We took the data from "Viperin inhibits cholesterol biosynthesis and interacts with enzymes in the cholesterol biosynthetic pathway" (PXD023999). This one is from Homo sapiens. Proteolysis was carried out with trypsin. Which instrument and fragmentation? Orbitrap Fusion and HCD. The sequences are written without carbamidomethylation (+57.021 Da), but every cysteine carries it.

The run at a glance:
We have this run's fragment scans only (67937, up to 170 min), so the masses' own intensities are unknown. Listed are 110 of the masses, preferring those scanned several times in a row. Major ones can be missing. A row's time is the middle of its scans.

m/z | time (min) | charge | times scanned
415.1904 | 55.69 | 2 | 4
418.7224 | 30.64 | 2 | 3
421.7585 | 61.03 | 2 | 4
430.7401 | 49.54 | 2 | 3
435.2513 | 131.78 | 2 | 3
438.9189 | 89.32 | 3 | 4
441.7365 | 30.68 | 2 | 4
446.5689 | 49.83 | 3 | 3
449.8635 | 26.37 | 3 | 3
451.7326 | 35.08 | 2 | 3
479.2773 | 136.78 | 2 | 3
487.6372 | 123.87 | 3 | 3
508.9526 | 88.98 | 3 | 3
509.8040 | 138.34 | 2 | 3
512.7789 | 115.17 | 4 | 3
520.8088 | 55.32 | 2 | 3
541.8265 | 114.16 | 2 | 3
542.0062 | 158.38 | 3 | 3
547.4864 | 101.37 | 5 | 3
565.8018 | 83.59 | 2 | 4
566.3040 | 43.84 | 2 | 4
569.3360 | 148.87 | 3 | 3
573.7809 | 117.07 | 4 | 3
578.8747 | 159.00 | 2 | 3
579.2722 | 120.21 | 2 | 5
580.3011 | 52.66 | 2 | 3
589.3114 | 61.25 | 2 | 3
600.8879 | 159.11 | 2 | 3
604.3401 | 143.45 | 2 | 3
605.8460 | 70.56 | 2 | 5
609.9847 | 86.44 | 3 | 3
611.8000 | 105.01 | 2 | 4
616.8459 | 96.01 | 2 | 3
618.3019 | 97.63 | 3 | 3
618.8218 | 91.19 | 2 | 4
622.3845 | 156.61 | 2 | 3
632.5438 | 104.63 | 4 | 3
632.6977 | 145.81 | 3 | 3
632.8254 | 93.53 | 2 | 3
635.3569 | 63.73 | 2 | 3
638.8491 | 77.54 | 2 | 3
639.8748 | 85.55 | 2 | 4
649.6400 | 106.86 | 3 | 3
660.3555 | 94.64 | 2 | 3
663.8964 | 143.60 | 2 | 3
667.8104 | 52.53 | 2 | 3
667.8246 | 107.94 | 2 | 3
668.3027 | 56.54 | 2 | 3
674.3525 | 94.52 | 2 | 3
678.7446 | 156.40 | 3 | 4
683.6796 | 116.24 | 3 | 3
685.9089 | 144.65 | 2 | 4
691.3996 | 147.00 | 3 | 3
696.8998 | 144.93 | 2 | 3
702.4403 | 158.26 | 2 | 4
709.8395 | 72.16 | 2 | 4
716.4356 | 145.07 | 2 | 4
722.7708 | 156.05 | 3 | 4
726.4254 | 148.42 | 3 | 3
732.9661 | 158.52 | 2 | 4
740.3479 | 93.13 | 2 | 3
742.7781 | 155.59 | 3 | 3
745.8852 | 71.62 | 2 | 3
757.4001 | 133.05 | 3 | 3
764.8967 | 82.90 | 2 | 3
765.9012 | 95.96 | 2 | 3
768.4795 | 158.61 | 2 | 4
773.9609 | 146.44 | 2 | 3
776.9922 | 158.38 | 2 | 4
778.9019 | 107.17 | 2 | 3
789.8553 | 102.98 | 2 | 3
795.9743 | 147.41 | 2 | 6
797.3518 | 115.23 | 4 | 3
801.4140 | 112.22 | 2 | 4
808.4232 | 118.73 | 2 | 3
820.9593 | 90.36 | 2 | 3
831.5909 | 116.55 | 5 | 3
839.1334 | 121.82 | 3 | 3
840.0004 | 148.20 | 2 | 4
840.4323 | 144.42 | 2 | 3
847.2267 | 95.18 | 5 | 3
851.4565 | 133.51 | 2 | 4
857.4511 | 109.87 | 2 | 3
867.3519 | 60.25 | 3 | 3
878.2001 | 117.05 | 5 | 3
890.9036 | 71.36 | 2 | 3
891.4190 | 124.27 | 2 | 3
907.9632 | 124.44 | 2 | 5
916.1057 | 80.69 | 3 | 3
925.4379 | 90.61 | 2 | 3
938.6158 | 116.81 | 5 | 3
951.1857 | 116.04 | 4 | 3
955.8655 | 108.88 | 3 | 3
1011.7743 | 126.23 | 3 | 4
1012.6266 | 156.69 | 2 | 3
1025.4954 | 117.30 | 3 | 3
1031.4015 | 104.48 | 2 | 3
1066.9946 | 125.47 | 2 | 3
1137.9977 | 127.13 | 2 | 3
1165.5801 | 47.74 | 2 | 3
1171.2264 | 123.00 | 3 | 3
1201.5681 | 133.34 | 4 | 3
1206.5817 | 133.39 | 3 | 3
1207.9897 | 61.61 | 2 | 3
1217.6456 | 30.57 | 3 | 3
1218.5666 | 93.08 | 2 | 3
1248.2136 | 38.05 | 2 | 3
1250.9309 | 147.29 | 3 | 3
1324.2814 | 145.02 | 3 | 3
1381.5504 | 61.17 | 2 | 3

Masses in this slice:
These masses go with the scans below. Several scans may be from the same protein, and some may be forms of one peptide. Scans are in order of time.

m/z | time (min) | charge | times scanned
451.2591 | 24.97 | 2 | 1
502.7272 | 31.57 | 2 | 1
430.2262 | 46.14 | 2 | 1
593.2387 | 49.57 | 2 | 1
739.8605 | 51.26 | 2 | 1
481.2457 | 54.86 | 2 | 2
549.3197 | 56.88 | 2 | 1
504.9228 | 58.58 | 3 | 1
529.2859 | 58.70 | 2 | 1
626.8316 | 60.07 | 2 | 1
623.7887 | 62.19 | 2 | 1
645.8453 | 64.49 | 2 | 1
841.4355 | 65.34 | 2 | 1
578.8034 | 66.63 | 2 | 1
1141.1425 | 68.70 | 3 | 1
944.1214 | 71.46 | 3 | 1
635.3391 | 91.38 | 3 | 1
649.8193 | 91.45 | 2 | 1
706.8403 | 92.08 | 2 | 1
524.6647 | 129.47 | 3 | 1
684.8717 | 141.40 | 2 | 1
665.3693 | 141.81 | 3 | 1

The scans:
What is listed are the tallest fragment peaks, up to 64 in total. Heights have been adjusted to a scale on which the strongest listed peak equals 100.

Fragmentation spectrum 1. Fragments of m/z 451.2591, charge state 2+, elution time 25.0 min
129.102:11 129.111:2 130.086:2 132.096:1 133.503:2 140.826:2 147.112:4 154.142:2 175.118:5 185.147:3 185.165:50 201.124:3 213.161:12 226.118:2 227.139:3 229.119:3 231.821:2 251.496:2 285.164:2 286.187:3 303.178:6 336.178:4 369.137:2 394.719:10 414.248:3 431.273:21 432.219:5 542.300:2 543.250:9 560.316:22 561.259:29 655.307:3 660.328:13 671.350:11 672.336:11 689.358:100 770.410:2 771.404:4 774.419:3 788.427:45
Peptide: IVEEQRK
P(correct): 85%
Other contenders: nothing close
Interpreted peaks:
m/z 147.112: y1
m/z 431.273: y3
m/z 560.316: y4
m/z 689.358: y5
m/z 788.427: y6
m/z 394.719: y6^2
m/z 213.161: b2
m/z 129.102: y1-H2O
m/z 130.086: y1-NH3
m/z 286.187: y2-NH3
m/z 414.248: y3-NH3
m/z 542.300: y4-H2O
m/z 671.350: y5-H2O
m/z 672.336: y5-NH3
m/z 336.178: y5-H2O^2
m/z 770.410: y6-H2O
m/z 771.404: y6-NH3
m/z 185.165: a2
m/z 201.124: int. VE-CO
m/z 229.119: int. VE
m/z 543.250: int. EEQR

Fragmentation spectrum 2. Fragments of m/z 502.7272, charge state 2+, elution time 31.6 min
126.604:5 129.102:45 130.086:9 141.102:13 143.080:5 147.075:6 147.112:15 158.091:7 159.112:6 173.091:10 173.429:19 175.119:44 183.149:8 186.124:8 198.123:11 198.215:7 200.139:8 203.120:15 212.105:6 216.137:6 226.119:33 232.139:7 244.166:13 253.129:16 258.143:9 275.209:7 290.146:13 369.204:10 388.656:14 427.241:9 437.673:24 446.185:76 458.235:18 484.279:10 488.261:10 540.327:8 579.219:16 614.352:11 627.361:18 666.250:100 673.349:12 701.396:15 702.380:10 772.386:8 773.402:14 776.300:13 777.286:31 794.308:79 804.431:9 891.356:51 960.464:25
Peptide: IPQSCEDR
P(correct): 99%
Other contenders: nothing close
Protein: TELO2-interacting protein 2 (TTI2, Q6NXR4)
Interpreted peaks:
m/z 175.119: y1
m/z 290.146: y2
m/z 579.219: y4
m/z 666.250: y5
m/z 794.308: y6
m/z 891.356: y7
m/z 446.185: y7^2
m/z 158.091: y1-NH3
m/z 776.300: y6-H2O
m/z 777.286: y6-NH3
m/z 388.656: y6-H2O^2
m/z 437.673: y7-NH3^2
m/z 183.149: a2
m/z 198.123: int. PQ-CO
m/z 226.119: int. PQ

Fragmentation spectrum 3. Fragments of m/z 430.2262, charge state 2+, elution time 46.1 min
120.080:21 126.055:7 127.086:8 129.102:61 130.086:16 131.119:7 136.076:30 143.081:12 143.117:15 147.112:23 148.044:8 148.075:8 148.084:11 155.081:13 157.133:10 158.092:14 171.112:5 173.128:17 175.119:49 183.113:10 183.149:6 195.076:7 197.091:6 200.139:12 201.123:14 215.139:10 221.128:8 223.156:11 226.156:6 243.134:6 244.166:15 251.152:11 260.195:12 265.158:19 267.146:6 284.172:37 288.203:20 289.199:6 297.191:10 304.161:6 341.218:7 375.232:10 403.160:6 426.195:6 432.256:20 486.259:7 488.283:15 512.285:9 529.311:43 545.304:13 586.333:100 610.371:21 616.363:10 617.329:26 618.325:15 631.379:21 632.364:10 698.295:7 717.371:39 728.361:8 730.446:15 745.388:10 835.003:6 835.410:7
Peptide: AAMGPGISR
P(correct): 99%
Other contenders: nothing close
Protein: Phosphopentomutase (PGM2, Q96G03)
Interpreted peaks:
m/z 175.119: y1
m/z 375.232: y3
m/z 432.256: y4
m/z 529.311: y5
m/z 265.158: y5^2
m/z 586.333: y6
m/z 717.371: y7
m/z 143.081: b2
m/z 158.092: y1-NH3
m/z 512.285: y5-NH3

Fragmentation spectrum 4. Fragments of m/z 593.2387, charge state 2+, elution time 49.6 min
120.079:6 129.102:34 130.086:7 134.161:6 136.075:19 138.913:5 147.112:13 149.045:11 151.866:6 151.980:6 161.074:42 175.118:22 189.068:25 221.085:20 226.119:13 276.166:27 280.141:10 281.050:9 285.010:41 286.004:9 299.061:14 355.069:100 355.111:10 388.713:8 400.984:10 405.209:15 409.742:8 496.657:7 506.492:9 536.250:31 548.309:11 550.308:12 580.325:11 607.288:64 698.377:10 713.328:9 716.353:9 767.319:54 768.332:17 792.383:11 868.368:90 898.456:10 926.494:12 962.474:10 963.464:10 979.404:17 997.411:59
Peptide: GMETCAMETR
P(correct): 99%
Other contenders: nothing close
Protein: Cleavage stimulation factor subunit 2 tau variant (CSTF2T, Q9H0L4)
Interpreted peaks:
m/z 175.118: y1
m/z 276.166: y2
m/z 405.209: y3
m/z 536.250: y4
m/z 607.288: y5
m/z 767.319: y6
m/z 868.368: y7
m/z 997.411: y8
m/z 189.068: b2
m/z 979.404: y8-H2O
m/z 161.074: a2

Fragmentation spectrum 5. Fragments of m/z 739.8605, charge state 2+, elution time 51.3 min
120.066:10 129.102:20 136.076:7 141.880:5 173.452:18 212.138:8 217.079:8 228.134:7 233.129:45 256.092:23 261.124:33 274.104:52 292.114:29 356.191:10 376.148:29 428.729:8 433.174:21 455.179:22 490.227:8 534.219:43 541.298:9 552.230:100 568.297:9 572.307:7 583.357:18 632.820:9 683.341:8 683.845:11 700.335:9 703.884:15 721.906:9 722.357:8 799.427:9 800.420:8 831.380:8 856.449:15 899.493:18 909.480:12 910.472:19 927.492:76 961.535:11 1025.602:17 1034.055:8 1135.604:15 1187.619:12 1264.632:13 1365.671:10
Peptide: KVQQVSEGAPYN(deam)GT
P(correct): 95%
Other contenders: nothing close
Protein: TELO2-interacting protein 2 (TTI2, Q6NXR4)
Interpreted peaks:
m/z 120.066: y1
m/z 292.114: y3
m/z 455.179: y4
m/z 552.230: y5
m/z 583.357: b5
m/z 799.427: b7
m/z 856.449: b8
m/z 428.729: b8^2
m/z 927.492: b9
m/z 1187.619: b11
m/z 274.104: y3-H2O
m/z 534.219: y5-H2O
m/z 909.480: b9-H2O
m/z 910.472: b9-NH3
m/z 899.493: a9
m/z 228.134: int. VQ
m/z 233.129: int. PY-CO
m/z 261.124: int. PY
m/z 356.191: int. VQQ
m/z 376.148: int. PYN(deam)
m/z 433.174: int. PYN(deam)G
m/z 136.076: immonium Y

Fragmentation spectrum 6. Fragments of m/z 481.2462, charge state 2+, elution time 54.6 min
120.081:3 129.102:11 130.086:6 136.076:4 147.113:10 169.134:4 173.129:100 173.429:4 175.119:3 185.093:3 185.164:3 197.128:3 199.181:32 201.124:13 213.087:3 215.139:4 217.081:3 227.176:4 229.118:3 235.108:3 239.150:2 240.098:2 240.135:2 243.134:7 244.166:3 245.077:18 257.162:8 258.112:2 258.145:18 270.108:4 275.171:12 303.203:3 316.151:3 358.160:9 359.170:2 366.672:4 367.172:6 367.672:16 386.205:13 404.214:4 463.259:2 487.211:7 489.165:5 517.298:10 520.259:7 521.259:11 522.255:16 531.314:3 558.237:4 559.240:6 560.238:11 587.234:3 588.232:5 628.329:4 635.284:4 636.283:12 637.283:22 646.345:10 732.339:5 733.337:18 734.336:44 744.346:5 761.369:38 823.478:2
Peptide: SLDELEQK
P(correct): 99%
Other contenders: nothing close
Protein: TELO2-interacting protein 1 homolog (TTI1, O43156)
Interpreted peaks:
m/z 147.113: y1
m/z 275.171: y2
m/z 404.214: y3
m/z 517.298: y4
m/z 646.345: y5
m/z 761.369: y6
m/z 201.124: b2
m/z 316.151: b3
m/z 129.102: y1-H2O
m/z 130.086: y1-NH3
m/z 257.162: y2-H2O
m/z 258.145: y2-NH3
m/z 386.205: y3-H2O
m/z 628.329: y5-H2O
m/z 744.346: y6-NH3
m/z 173.129: a2
m/z 215.139: int. EL-CO
m/z 217.081: int. DE-CO
m/z 229.118: int. LD
m/z 243.134: int. EL
m/z 245.077: int. DE
m/z 358.160: int. LDE

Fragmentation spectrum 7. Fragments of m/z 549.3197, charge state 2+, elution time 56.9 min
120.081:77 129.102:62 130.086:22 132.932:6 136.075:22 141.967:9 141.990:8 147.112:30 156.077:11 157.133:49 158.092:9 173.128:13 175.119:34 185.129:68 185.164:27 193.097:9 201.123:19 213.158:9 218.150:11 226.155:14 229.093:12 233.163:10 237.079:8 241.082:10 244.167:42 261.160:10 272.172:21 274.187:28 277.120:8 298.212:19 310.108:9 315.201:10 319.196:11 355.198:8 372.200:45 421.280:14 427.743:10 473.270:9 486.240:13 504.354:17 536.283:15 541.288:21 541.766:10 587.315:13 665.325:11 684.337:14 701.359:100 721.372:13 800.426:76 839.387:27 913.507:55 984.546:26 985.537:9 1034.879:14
Peptide: LALVNNTQPK
P(correct): 99%
Other contenders: nothing close
Protein: Superkiller complex protein 3 (SKIC3, Q6PGP7)
Interpreted peaks:
m/z 147.112: y1
m/z 244.167: y2
m/z 473.270: y4
m/z 587.315: y5
m/z 701.359: y6
m/z 800.426: y7
m/z 913.507: y8
m/z 984.546: y9
m/z 185.129: b2
m/z 298.212: b3
m/z 129.102: y1-H2O
m/z 130.086: y1-NH3
m/z 226.155: y2-H2O
m/z 355.198: y3-NH3
m/z 684.337: y6-NH3
m/z 157.133: a2
m/z 185.164: int. LV-CO
m/z 213.158: int. LV
m/z 229.093: int. NN

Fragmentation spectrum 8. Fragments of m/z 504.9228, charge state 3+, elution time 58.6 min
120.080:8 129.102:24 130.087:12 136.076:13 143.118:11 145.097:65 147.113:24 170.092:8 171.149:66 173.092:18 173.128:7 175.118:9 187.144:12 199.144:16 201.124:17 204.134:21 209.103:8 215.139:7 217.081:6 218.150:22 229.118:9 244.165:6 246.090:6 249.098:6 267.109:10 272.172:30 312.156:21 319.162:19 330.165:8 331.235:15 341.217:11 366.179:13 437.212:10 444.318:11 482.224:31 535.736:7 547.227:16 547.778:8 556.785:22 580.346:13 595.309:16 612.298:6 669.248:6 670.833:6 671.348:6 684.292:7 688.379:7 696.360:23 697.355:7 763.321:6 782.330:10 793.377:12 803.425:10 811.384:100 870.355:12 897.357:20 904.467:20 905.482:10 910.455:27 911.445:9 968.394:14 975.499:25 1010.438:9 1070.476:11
Peptide: TAVEHATDEDILAK
P(correct): 99%
Other contenders: nothing close
Protein: a variant or close relative of Lipopolysaccharide-responsive and beige-like anchor protein (LRBA, P50851)
Interpreted peaks:
m/z 147.113: y1
m/z 218.150: y2
m/z 331.235: y3
m/z 444.318: y4
m/z 803.425: y7
m/z 904.467: y8
m/z 975.499: y9
m/z 556.785: y10^2
m/z 670.833: y12^2
m/z 173.092: b2
m/z 129.102: y1-H2O
m/z 130.087: y1-NH3
m/z 201.124: y2-NH3
m/z 547.778: y10-H2O^2
m/z 612.298: y11-H2O^2
m/z 697.355: y13-H2O^2
m/z 145.097: a2
m/z 244.165: a3
m/z 366.179: int. VEH
m/z 437.212: int. AVEH

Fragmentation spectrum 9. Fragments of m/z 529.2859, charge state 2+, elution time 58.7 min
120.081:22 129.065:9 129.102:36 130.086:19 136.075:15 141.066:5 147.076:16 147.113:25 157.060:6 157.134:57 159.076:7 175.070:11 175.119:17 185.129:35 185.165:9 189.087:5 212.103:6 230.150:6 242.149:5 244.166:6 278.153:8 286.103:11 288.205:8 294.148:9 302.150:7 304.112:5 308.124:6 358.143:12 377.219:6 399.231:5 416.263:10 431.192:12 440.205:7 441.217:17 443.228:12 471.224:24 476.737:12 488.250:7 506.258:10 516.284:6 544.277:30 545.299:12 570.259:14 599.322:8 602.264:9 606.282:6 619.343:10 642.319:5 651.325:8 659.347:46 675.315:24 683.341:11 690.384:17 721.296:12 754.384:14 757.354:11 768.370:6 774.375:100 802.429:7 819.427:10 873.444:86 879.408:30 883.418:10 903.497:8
Peptide: ALVDNEQLR
P(correct): 99%
Other contenders: nothing close
Protein: Huntingtin-interacting protein 1-related protein (HIP1R, O75146)
Interpreted peaks:
m/z 175.119: y1
m/z 288.205: y2
m/z 416.263: y3
m/z 545.299: y4
m/z 659.347: y5
m/z 774.375: y6
m/z 873.444: y7
m/z 185.129: b2
m/z 399.231: b4
m/z 642.319: b6
m/z 757.354: y6-NH3
m/z 157.134: a2

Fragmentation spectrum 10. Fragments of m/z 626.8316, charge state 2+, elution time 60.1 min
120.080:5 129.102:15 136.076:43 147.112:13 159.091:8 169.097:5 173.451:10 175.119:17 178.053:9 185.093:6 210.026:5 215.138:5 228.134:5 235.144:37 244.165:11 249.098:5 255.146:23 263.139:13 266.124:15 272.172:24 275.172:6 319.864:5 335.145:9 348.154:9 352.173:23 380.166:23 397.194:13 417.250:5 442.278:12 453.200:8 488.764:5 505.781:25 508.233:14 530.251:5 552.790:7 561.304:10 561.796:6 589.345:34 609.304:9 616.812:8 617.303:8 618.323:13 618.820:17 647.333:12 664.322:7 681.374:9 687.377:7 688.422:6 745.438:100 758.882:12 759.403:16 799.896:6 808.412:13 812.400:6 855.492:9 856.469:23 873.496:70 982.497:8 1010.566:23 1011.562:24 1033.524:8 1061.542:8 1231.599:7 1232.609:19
Peptide: GGQHQGVFGLPR
P(correct): 99%
Other contenders: nothing close
Protein: Palmitoyl-protein thioesterase 1 (PPT1, P50897)
Interpreted peaks:
m/z 175.119: y1
m/z 272.172: y2
m/z 442.278: y4
m/z 589.345: y5
m/z 688.422: y6
m/z 745.438: y7
m/z 873.496: y8
m/z 1010.566: y9
m/z 505.781: y9^2
m/z 380.166: b4
m/z 508.233: b5
m/z 664.322: b7
m/z 255.146: y2-NH3
m/z 856.469: y8-NH3
m/z 561.304: y10-NH3^2
m/z 397.194: b8-H2O^2
m/z 352.173: a4
m/z 618.323: prec-NH3^2
m/z 266.124: int. QH
m/z 417.250: int. VFGL
m/z 120.080: immonium F
m/z 618.820: prec-NH3^2 13C
m/z 1011.562: y9 13C

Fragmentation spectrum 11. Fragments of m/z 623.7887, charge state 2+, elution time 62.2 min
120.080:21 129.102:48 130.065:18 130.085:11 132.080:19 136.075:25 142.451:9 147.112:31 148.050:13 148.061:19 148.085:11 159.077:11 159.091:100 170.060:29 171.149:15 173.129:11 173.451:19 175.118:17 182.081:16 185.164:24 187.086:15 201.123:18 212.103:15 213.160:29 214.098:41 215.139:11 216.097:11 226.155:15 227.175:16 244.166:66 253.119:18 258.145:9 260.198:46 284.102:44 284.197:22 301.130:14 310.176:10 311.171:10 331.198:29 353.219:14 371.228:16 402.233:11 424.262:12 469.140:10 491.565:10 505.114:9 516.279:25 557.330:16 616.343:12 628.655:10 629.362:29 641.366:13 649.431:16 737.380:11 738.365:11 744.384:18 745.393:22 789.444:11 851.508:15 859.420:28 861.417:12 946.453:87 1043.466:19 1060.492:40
Peptide: WNSDDLNASPK
P(correct): 99%
Other contenders: nothing close
Protein: TELO2-interacting protein 1 homolog (TTI1, O43156)
Interpreted peaks:
m/z 147.112: y1
m/z 244.166: y2
m/z 331.198: y3
m/z 402.233: y4
m/z 516.279: y5
m/z 629.362: y6
m/z 744.384: y7
m/z 859.420: y8
m/z 946.453: y9
m/z 1060.492: y10
m/z 301.130: b2
m/z 129.102: y1-H2O
m/z 130.085: y1-NH3
m/z 226.155: y2-H2O
m/z 1043.466: y10-NH3
m/z 284.102: b2-NH3
m/z 159.091: immonium W

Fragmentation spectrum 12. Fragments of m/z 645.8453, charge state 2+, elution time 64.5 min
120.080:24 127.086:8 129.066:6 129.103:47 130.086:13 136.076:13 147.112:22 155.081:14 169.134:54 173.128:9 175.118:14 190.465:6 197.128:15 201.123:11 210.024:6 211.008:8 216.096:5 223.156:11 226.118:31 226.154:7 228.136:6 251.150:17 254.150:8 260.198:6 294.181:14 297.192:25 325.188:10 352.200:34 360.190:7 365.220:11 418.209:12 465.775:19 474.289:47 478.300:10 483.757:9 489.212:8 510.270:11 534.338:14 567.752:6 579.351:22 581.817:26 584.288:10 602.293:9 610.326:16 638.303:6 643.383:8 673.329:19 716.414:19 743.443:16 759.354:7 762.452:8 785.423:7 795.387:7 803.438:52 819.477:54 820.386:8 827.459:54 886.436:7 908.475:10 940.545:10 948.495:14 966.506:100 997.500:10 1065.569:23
Peptide: AGPVYSHTLAFK
P(correct): 99%
Other contenders: nothing close
Protein: TELO2-interacting protein 1 homolog (TTI1, O43156)
Interpreted peaks:
m/z 147.112: y1
m/z 294.181: y2
m/z 365.220: y3
m/z 478.300: y4
m/z 579.351: y5
m/z 716.414: y6
m/z 803.438: y7
m/z 966.506: y8
m/z 483.757: y8^2
m/z 1065.569: y9
m/z 581.817: y10^2
m/z 610.326: y11^2
m/z 129.066: b2
m/z 226.118: b3
m/z 325.188: b4
m/z 997.500: b10
m/z 129.103: y1-H2O
m/z 130.086: y1-NH3
m/z 785.423: y7-H2O
m/z 948.495: y8-H2O
m/z 795.387: b8-H2O
m/z 908.475: b9-H2O
m/z 297.192: a4
m/z 127.086: int. GP-CO
m/z 155.081: int. GP
m/z 169.134: int. PV-CO
m/z 197.128: int. PV
m/z 254.150: int. GPV
m/z 352.200: int. HTL
m/z 360.190: int. PVY
m/z 489.212: int. YSHT
m/z 120.080: immonium F
m/z 136.076: immonium Y

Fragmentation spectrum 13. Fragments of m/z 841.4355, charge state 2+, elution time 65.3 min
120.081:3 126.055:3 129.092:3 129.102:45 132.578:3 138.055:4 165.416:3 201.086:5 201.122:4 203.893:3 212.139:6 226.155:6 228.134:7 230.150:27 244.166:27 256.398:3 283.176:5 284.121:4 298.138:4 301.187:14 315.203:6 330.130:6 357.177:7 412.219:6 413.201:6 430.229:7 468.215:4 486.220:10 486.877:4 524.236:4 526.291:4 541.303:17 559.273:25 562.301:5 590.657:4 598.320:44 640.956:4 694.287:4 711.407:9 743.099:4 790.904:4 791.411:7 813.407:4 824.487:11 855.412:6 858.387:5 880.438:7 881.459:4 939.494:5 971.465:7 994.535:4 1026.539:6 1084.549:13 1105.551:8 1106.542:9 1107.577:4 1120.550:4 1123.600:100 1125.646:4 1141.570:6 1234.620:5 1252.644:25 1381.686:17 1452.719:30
Peptide: TKAEEPSDLIGPEAPK
P(correct): 99%
Other contenders: nothing close
Protein: NF-kappa-B-activating protein (NKAP, Q8N5F7)
Interpreted peaks:
m/z 244.166: y2
m/z 315.203: y3
m/z 541.303: y5
m/z 598.320: y6
m/z 711.407: y7
m/z 824.487: y8
m/z 1026.539: y10
m/z 1123.600: y11
m/z 562.301: y11^2
m/z 1252.644: y12
m/z 1381.686: y13
m/z 1452.719: y14
m/z 790.904: y15^2
m/z 230.150: b2
m/z 301.187: b3
m/z 430.229: b4
m/z 559.273: b5
m/z 858.387: b8
m/z 971.465: b9
m/z 1084.549: b10
m/z 1141.570: b11
m/z 129.102: y1-H2O
m/z 226.155: y2-H2O
m/z 1234.620: y12-H2O
m/z 212.139: b2-H2O
m/z 283.176: b3-H2O
m/z 412.219: b4-H2O
m/z 413.201: b4-NH3
m/z 201.086: int. AE
m/z 298.138: int. PEA
m/z 330.130: int. AEE
m/z 526.291: int. PSDLI
m/z 791.411: y15^2 13C

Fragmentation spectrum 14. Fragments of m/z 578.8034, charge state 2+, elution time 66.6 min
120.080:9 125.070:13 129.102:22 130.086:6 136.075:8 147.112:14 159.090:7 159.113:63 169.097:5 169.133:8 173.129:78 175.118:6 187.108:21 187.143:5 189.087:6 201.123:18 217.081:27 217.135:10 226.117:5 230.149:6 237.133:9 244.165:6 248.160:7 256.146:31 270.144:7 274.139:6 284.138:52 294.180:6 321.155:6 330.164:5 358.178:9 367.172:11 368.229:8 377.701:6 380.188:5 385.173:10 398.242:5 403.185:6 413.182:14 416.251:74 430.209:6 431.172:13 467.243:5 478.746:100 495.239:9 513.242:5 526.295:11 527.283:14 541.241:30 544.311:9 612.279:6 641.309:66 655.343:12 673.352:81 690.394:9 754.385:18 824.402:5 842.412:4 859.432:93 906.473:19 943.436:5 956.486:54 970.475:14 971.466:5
Peptide: TVPWEQPATK
P(correct): 99%
Other contenders: nothing close
Protein: Protein tweety homolog 3 (TTYH3, Q9C0H2)
Interpreted peaks:
m/z 147.112: y1
m/z 248.160: y2
m/z 416.251: y4
m/z 544.311: y5
m/z 673.352: y6
m/z 859.432: y7
m/z 956.486: y8
m/z 478.746: y8^2
m/z 201.123: b2
m/z 129.102: y1-H2O
m/z 130.086: y1-NH3
m/z 230.149: y2-H2O
m/z 398.242: y4-H2O
m/z 526.295: y5-H2O
m/z 527.283: y5-NH3
m/z 655.343: y6-H2O
m/z 842.412: y7-NH3
m/z 173.129: a2
m/z 169.097: int. PA
m/z 226.117: int. QP
m/z 256.146: int. PW-CO
m/z 270.144: int. PAT
m/z 284.138: int. PW
m/z 413.182: int. PWE
m/z 541.241: int. PWEQ
m/z 159.090: immonium W

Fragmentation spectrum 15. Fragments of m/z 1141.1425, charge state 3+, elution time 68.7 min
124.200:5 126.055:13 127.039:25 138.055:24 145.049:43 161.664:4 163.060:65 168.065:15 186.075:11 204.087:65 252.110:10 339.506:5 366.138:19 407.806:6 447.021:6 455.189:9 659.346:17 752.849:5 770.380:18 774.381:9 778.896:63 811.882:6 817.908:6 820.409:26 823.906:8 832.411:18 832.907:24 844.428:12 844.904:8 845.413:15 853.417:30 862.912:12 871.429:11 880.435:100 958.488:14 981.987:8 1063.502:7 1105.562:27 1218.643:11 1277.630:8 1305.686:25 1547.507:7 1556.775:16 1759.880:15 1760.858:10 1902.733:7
Peptide: N(HexNAc2Hex9)HSIFLADINQER
P(correct): 90%
Other contenders: nothing close
Protein: Palmitoyl-protein thioesterase 1 (PPT1, P50897)
Interpreted peaks:
m/z 659.346: y5
m/z 774.381: y6
m/z 845.413: y7
m/z 958.488: y8
m/z 1105.562: y9
m/z 1218.643: y10
m/z 1305.686: y11
m/z 252.110: b2
m/z 880.435: b8-H2O
m/z 138.055: HexNAc fragment oxonium
m/z 168.065: HexNAc-2H2O oxonium
m/z 186.075: HexNAc-H2O oxonium
m/z 204.087: HexNAc oxonium
m/z 366.138: HexHexNAc oxonium
m/z 778.896: Y0^2
m/z 981.987: Y2^2
m/z 1556.775: Y0
m/z 1759.880: Y1

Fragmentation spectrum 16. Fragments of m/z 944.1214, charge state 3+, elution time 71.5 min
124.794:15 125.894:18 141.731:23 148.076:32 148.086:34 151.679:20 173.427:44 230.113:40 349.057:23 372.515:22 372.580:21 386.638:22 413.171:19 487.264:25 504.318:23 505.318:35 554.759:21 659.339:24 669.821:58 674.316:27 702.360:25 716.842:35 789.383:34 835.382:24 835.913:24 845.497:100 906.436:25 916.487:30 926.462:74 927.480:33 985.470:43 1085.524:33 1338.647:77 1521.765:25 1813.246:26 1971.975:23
Peptide: TQSGSSLSLASAATTEPESVHSGGTPSQR
P(correct): 90%
Other contenders: nothing close
Protein: Calmodulin-regulated spectrin-associated protein 1 (CAMSAP1, Q5T5Y3)
Interpreted peaks:
m/z 487.264: y4
m/z 702.360: y7
m/z 789.383: y8
m/z 926.462: y9
m/z 1338.647: y13
m/z 669.821: y13^2
m/z 835.382: y16^2
m/z 906.436: y18^2
m/z 985.470: y20^2
m/z 1085.524: y22^2
m/z 230.113: b2

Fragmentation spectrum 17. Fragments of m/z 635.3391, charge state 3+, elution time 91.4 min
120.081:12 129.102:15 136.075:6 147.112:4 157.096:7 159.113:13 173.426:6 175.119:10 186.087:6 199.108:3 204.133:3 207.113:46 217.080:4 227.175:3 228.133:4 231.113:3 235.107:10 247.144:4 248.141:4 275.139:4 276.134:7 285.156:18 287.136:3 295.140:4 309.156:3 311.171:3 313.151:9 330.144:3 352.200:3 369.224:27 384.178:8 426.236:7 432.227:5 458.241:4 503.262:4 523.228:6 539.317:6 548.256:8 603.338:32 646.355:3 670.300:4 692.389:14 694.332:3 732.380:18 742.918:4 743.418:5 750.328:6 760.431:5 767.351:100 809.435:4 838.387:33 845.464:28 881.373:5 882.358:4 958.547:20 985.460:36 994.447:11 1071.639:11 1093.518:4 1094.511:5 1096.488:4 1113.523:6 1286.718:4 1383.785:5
Peptide: SFGQTPSQLLIEPHPPR
P(correct): 99%
Other contenders: nothing close
Protein: Lipopolysaccharide-responsive and beige-like anchor protein (LRBA, P50851)
Interpreted peaks:
m/z 175.119: y1
m/z 369.224: y3
m/z 603.338: y5
m/z 732.380: y6
m/z 845.464: y7
m/z 958.547: y8
m/z 1071.639: y9
m/z 1286.718: y11
m/z 1383.785: y12
m/z 692.389: y12^2
m/z 742.918: y13^2
m/z 235.107: b2
m/z 352.200: y3-NH3
m/z 207.113: a2
m/z 287.136: int. GQT
m/z 295.140: int. PSQ-H2O
m/z 313.151: int. PSQ
m/z 426.236: int. PSQL
m/z 539.317: int. PSQLL
m/z 120.081: immonium F
m/z 743.418: y13^2 13C
Probable co-eluting peptide: GVQFAPFSTCR [z=2] - b2 157.096, b3 285.156, b4 432.227, b5 503.262, y4 523.228, y5 670.300, y6 767.351, y7 838.387, y8 985.460, y9 1113.523

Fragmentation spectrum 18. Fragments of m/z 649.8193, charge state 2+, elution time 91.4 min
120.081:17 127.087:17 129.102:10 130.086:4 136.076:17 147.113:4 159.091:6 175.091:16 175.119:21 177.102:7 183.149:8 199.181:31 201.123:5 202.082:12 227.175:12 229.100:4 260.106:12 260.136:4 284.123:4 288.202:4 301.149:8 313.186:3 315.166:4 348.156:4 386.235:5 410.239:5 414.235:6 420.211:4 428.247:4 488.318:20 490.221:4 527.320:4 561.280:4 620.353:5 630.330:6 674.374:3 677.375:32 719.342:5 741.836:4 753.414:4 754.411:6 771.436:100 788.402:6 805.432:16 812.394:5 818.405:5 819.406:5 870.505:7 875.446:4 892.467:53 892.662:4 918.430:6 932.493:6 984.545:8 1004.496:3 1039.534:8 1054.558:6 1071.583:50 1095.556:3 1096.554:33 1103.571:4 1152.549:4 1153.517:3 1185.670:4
Peptide: AMGFSQGGQFLR
P(correct): 99%
Other contenders: nothing close
Protein: Palmitoyl-protein thioesterase 1 (PPT1, P50897)
Interpreted peaks:
m/z 175.119: y1
m/z 288.202: y2
m/z 620.353: y5
m/z 677.375: y6
m/z 805.432: y7
m/z 892.467: y8
m/z 1039.534: y9
m/z 1096.554: y10
m/z 260.106: b3
m/z 788.402: y7-NH3
m/z 875.446: y8-NH3
m/z 175.091: a2
m/z 120.081: immonium F

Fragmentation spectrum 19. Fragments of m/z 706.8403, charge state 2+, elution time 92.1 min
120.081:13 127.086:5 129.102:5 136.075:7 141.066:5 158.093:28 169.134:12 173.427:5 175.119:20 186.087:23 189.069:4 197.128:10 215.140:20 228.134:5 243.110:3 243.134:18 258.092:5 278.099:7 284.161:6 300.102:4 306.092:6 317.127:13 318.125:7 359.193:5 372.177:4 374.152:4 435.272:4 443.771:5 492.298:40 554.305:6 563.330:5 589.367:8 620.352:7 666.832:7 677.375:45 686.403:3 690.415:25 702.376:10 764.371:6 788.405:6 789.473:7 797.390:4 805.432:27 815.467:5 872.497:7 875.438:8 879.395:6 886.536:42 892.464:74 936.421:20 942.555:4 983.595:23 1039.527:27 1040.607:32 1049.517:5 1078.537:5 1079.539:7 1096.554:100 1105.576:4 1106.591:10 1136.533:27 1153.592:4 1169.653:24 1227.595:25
Compared with scan 18, the neutral mass is about 114.04 Da heavier. The peaks in common include that scan's y1, y5, y6, y7, y8, y9 and y10. Shifted by that mass: that scan's b3 to 374.152 (b4 here).
Peptide: NAMGFSQGGQFLR
P(correct): 99%
Other contenders: nothing close
Protein: Palmitoyl-protein thioesterase 1 (PPT1, P50897)
Interpreted peaks:
m/z 175.119: y1
m/z 435.272: y3
m/z 563.330: y4
m/z 620.352: y5
m/z 677.375: y6
m/z 805.432: y7
m/z 892.464: y8
m/z 1039.527: y9
m/z 1096.554: y10
m/z 1227.595: y11
m/z 186.087: b2
m/z 317.127: b3
m/z 374.152: b4
m/z 788.405: y7-NH3
m/z 875.438: y8-NH3
m/z 1078.537: y10-H2O
m/z 300.102: b3-NH3
m/z 158.093: a2
m/z 189.069: int. MG
m/z 243.110: int. QGG
m/z 120.081: immonium F

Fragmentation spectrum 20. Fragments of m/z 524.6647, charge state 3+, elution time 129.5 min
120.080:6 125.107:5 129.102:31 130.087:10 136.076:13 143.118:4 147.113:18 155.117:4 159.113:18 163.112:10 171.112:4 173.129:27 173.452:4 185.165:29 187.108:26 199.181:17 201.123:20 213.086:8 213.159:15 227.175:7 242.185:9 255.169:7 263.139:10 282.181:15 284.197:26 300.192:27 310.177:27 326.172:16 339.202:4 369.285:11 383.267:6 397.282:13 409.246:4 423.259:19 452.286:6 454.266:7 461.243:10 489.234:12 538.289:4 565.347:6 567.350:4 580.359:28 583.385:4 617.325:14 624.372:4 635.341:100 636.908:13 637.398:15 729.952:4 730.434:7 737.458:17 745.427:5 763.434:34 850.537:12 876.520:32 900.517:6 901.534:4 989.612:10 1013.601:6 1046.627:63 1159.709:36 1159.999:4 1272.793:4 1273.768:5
Peptide: LSVILGLLKPDLYK
P(correct): 99%
Other contenders: nothing close
Protein: TELO2-interacting protein 2 (TTI2, Q6NXR4)
Interpreted peaks:
m/z 147.113: y1
m/z 310.177: y2
m/z 423.259: y3
m/z 538.289: y4
m/z 635.341: y5
m/z 763.434: y6
m/z 876.520: y7
m/z 989.612: y8
m/z 1046.627: y9
m/z 1159.709: y10
m/z 580.359: y10^2
m/z 1272.793: y11
m/z 729.952: y13^2
m/z 201.123: b2
m/z 300.192: b3
m/z 583.385: b6
m/z 129.102: y1-H2O
m/z 130.087: y1-NH3
m/z 617.325: y5-H2O
m/z 745.427: y6-H2O
m/z 282.181: b3-H2O
m/z 173.129: a2
m/z 143.118: int. LG-CO
m/z 159.113: int. SV-CO
m/z 171.112: int. LG
m/z 185.165: int. VI-CO
m/z 187.108: int. SV
m/z 199.181: int. IL-CO
m/z 213.086: int. PD
m/z 213.159: int. VI
m/z 227.175: int. IL
m/z 242.185: int. LK
m/z 284.197: int. ILG
m/z 326.172: int. PDL
m/z 383.267: int. VILG
m/z 397.282: int. ILGL
m/z 454.266: int. LKPD
m/z 489.234: int. PDLY
m/z 136.076: immonium Y

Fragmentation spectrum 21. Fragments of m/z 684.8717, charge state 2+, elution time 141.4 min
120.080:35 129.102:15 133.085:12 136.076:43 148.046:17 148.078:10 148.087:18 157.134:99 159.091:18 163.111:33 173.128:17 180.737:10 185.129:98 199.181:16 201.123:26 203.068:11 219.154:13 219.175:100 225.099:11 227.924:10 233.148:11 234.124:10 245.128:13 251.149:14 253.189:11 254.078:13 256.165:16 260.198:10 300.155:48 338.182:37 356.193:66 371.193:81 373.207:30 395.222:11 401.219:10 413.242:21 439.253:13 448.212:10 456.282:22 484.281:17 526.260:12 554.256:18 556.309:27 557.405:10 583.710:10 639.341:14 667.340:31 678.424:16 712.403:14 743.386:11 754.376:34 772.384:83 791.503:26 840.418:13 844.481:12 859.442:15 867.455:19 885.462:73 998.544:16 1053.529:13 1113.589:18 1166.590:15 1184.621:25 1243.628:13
Peptide: ALADILSESLHSL
P(correct): 99%
Other contenders: nothing close
Protein: TELO2-interacting protein 1 homolog (TTI1, O43156)
Interpreted peaks:
m/z 356.193: y3
m/z 556.309: y5
m/z 772.384: y7
m/z 885.462: y8
m/z 998.544: y9
m/z 1113.589: y10
m/z 1184.621: y11
m/z 185.129: b2
m/z 256.165: b3
m/z 371.193: b4
m/z 484.281: b5
m/z 201.123: y2-H2O
m/z 338.182: y3-H2O
m/z 667.340: y6-H2O
m/z 754.376: y7-H2O
m/z 867.455: y8-H2O
m/z 1166.590: y11-H2O
m/z 157.134: a2
m/z 456.282: a5
m/z 225.099: int. HS
m/z 251.149: int. LH
m/z 300.155: int. LAD
m/z 413.242: int. LADI

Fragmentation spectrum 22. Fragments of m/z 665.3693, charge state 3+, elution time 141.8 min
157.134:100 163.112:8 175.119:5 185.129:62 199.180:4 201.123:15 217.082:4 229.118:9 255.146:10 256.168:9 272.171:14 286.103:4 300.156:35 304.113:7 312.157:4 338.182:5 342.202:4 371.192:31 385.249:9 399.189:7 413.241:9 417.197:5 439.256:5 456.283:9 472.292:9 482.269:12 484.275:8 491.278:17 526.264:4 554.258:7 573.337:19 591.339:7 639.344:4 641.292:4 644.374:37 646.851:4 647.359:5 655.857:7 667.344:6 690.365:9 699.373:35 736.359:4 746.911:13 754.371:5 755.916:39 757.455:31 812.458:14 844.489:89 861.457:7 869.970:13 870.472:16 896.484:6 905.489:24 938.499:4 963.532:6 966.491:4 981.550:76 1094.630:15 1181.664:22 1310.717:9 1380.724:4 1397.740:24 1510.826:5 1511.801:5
Against scan 21, the neutral mass is about 625.36 Da heavier. Shared peaks include scan 21's b2, b3, b4 and b5. Moved by the same mass: that scan's y3 to 981.550 (y9 here), y5 to 1181.664 (y11 here), y7 to 1397.740 (y13 here), y8 to 1510.826 (y14 here).
Peptide: ALADILSESLHSLATSLPR
P(correct): 99%
Other contenders: nothing close
Protein: TELO2-interacting protein 1 homolog (TTI1, O43156)
Interpreted peaks:
m/z 175.119: y1
m/z 272.171: y2
m/z 472.292: y4
m/z 573.337: y5
m/z 644.374: y6
m/z 757.455: y7
m/z 844.489: y8
m/z 981.550: y9
m/z 491.278: y9^2
m/z 1094.630: y10
m/z 1181.664: y11
m/z 591.339: y11^2
m/z 1310.717: y12
m/z 655.857: y12^2
m/z 1397.740: y13
m/z 699.373: y13^2
m/z 1510.826: y14
m/z 755.916: y14^2
m/z 812.458: y15^2
m/z 869.970: y16^2
m/z 905.489: y17^2
m/z 185.129: b2
m/z 256.168: b3
m/z 371.192: b4
m/z 484.275: b5
m/z 255.146: y2-NH3
m/z 963.532: y9-H2O
m/z 482.269: y9-H2O^2
m/z 646.851: y12-H2O^2
m/z 1380.724: y13-NH3
m/z 690.365: y13-H2O^2
m/z 746.911: y14-H2O^2
m/z 861.457: y16-NH3^2
m/z 896.484: y17-H2O^2
m/z 157.134: a2
m/z 456.283: a5
m/z 201.123: int. LS
m/z 217.082: int. SE
m/z 229.118: int. DI
m/z 286.103: int. SES-H2O
m/z 300.156: int. LAD
m/z 304.113: int. SES
m/z 338.182: int. SLH
m/z 342.202: int. DIL
m/z 413.241: int. LADI
m/z 417.197: int. LSES
m/z 870.472: y16^2 13C

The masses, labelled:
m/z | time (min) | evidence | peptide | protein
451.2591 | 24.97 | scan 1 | IVEEQRK | -
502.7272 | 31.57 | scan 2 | IPQSCEDR | TTI2
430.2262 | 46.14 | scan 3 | AAMGPGISR | PGM2
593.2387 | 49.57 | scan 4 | GMETCAMETR | CSTF2T
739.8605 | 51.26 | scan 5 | KVQQVSEGAPYN(deam)GT | TTI2
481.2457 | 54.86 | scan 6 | SLDELEQK | TTI1
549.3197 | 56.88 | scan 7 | LALVNNTQPK | SKIC3
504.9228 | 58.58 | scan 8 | TAVEHATDEDILAK | a variant or close relative of LRBA
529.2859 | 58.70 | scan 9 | ALVDNEQLR | HIP1R
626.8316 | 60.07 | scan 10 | GGQHQGVFGLPR | PPT1
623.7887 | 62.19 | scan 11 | WNSDDLNASPK | TTI1
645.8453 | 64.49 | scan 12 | AGPVYSHTLAFK | TTI1
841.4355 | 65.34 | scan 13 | TKAEEPSDLIGPEAPK | NKAP
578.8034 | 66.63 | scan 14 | TVPWEQPATK | TTYH3
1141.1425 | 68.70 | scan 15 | N(HexNAc2Hex9)HSIFLADINQER | PPT1
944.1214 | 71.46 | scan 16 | TQSGSSLSLASAATTEPESVHSGGTPSQR | CAMSAP1
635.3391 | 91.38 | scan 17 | SFGQTPSQLLIEPHPPR | LRBA
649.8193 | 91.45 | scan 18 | AMGFSQGGQFLR | PPT1
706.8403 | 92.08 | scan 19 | NAMGFSQGGQFLR | PPT1
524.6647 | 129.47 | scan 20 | LSVILGLLKPDLYK | TTI2
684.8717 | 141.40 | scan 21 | ALADILSESLHSL | TTI1
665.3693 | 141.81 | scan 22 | ALADILSESLHSLATSLPR | TTI1

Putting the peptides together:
- Scans 2, 5 and 20: 3 peptides of TELO2-interacting protein 2 (TTI2, Q6NXR4). These scans cover residues 203-216, 480-487 and 495-508 of its 508 residues.
- Scans 6, 11, 12, 21 and 22: 5 peptides of TELO2-interacting protein 1 homolog (TTI1, O43156). These scans cover residues 193-200, 369-387, 451-461 and 970-981 of its 1089 residues.
- Scans 8 and 17: 2 peptides of Lipopolysaccharide-responsive and beige-like anchor protein (LRBA, P50851) or of its close relatives.
- Scans 10, 15, 18 and 19: 4 peptides of Palmitoyl-protein thioesterase 1 (PPT1, P50897). These scans cover residues 110-122, 140-151 and 197-209 of its 306 residues.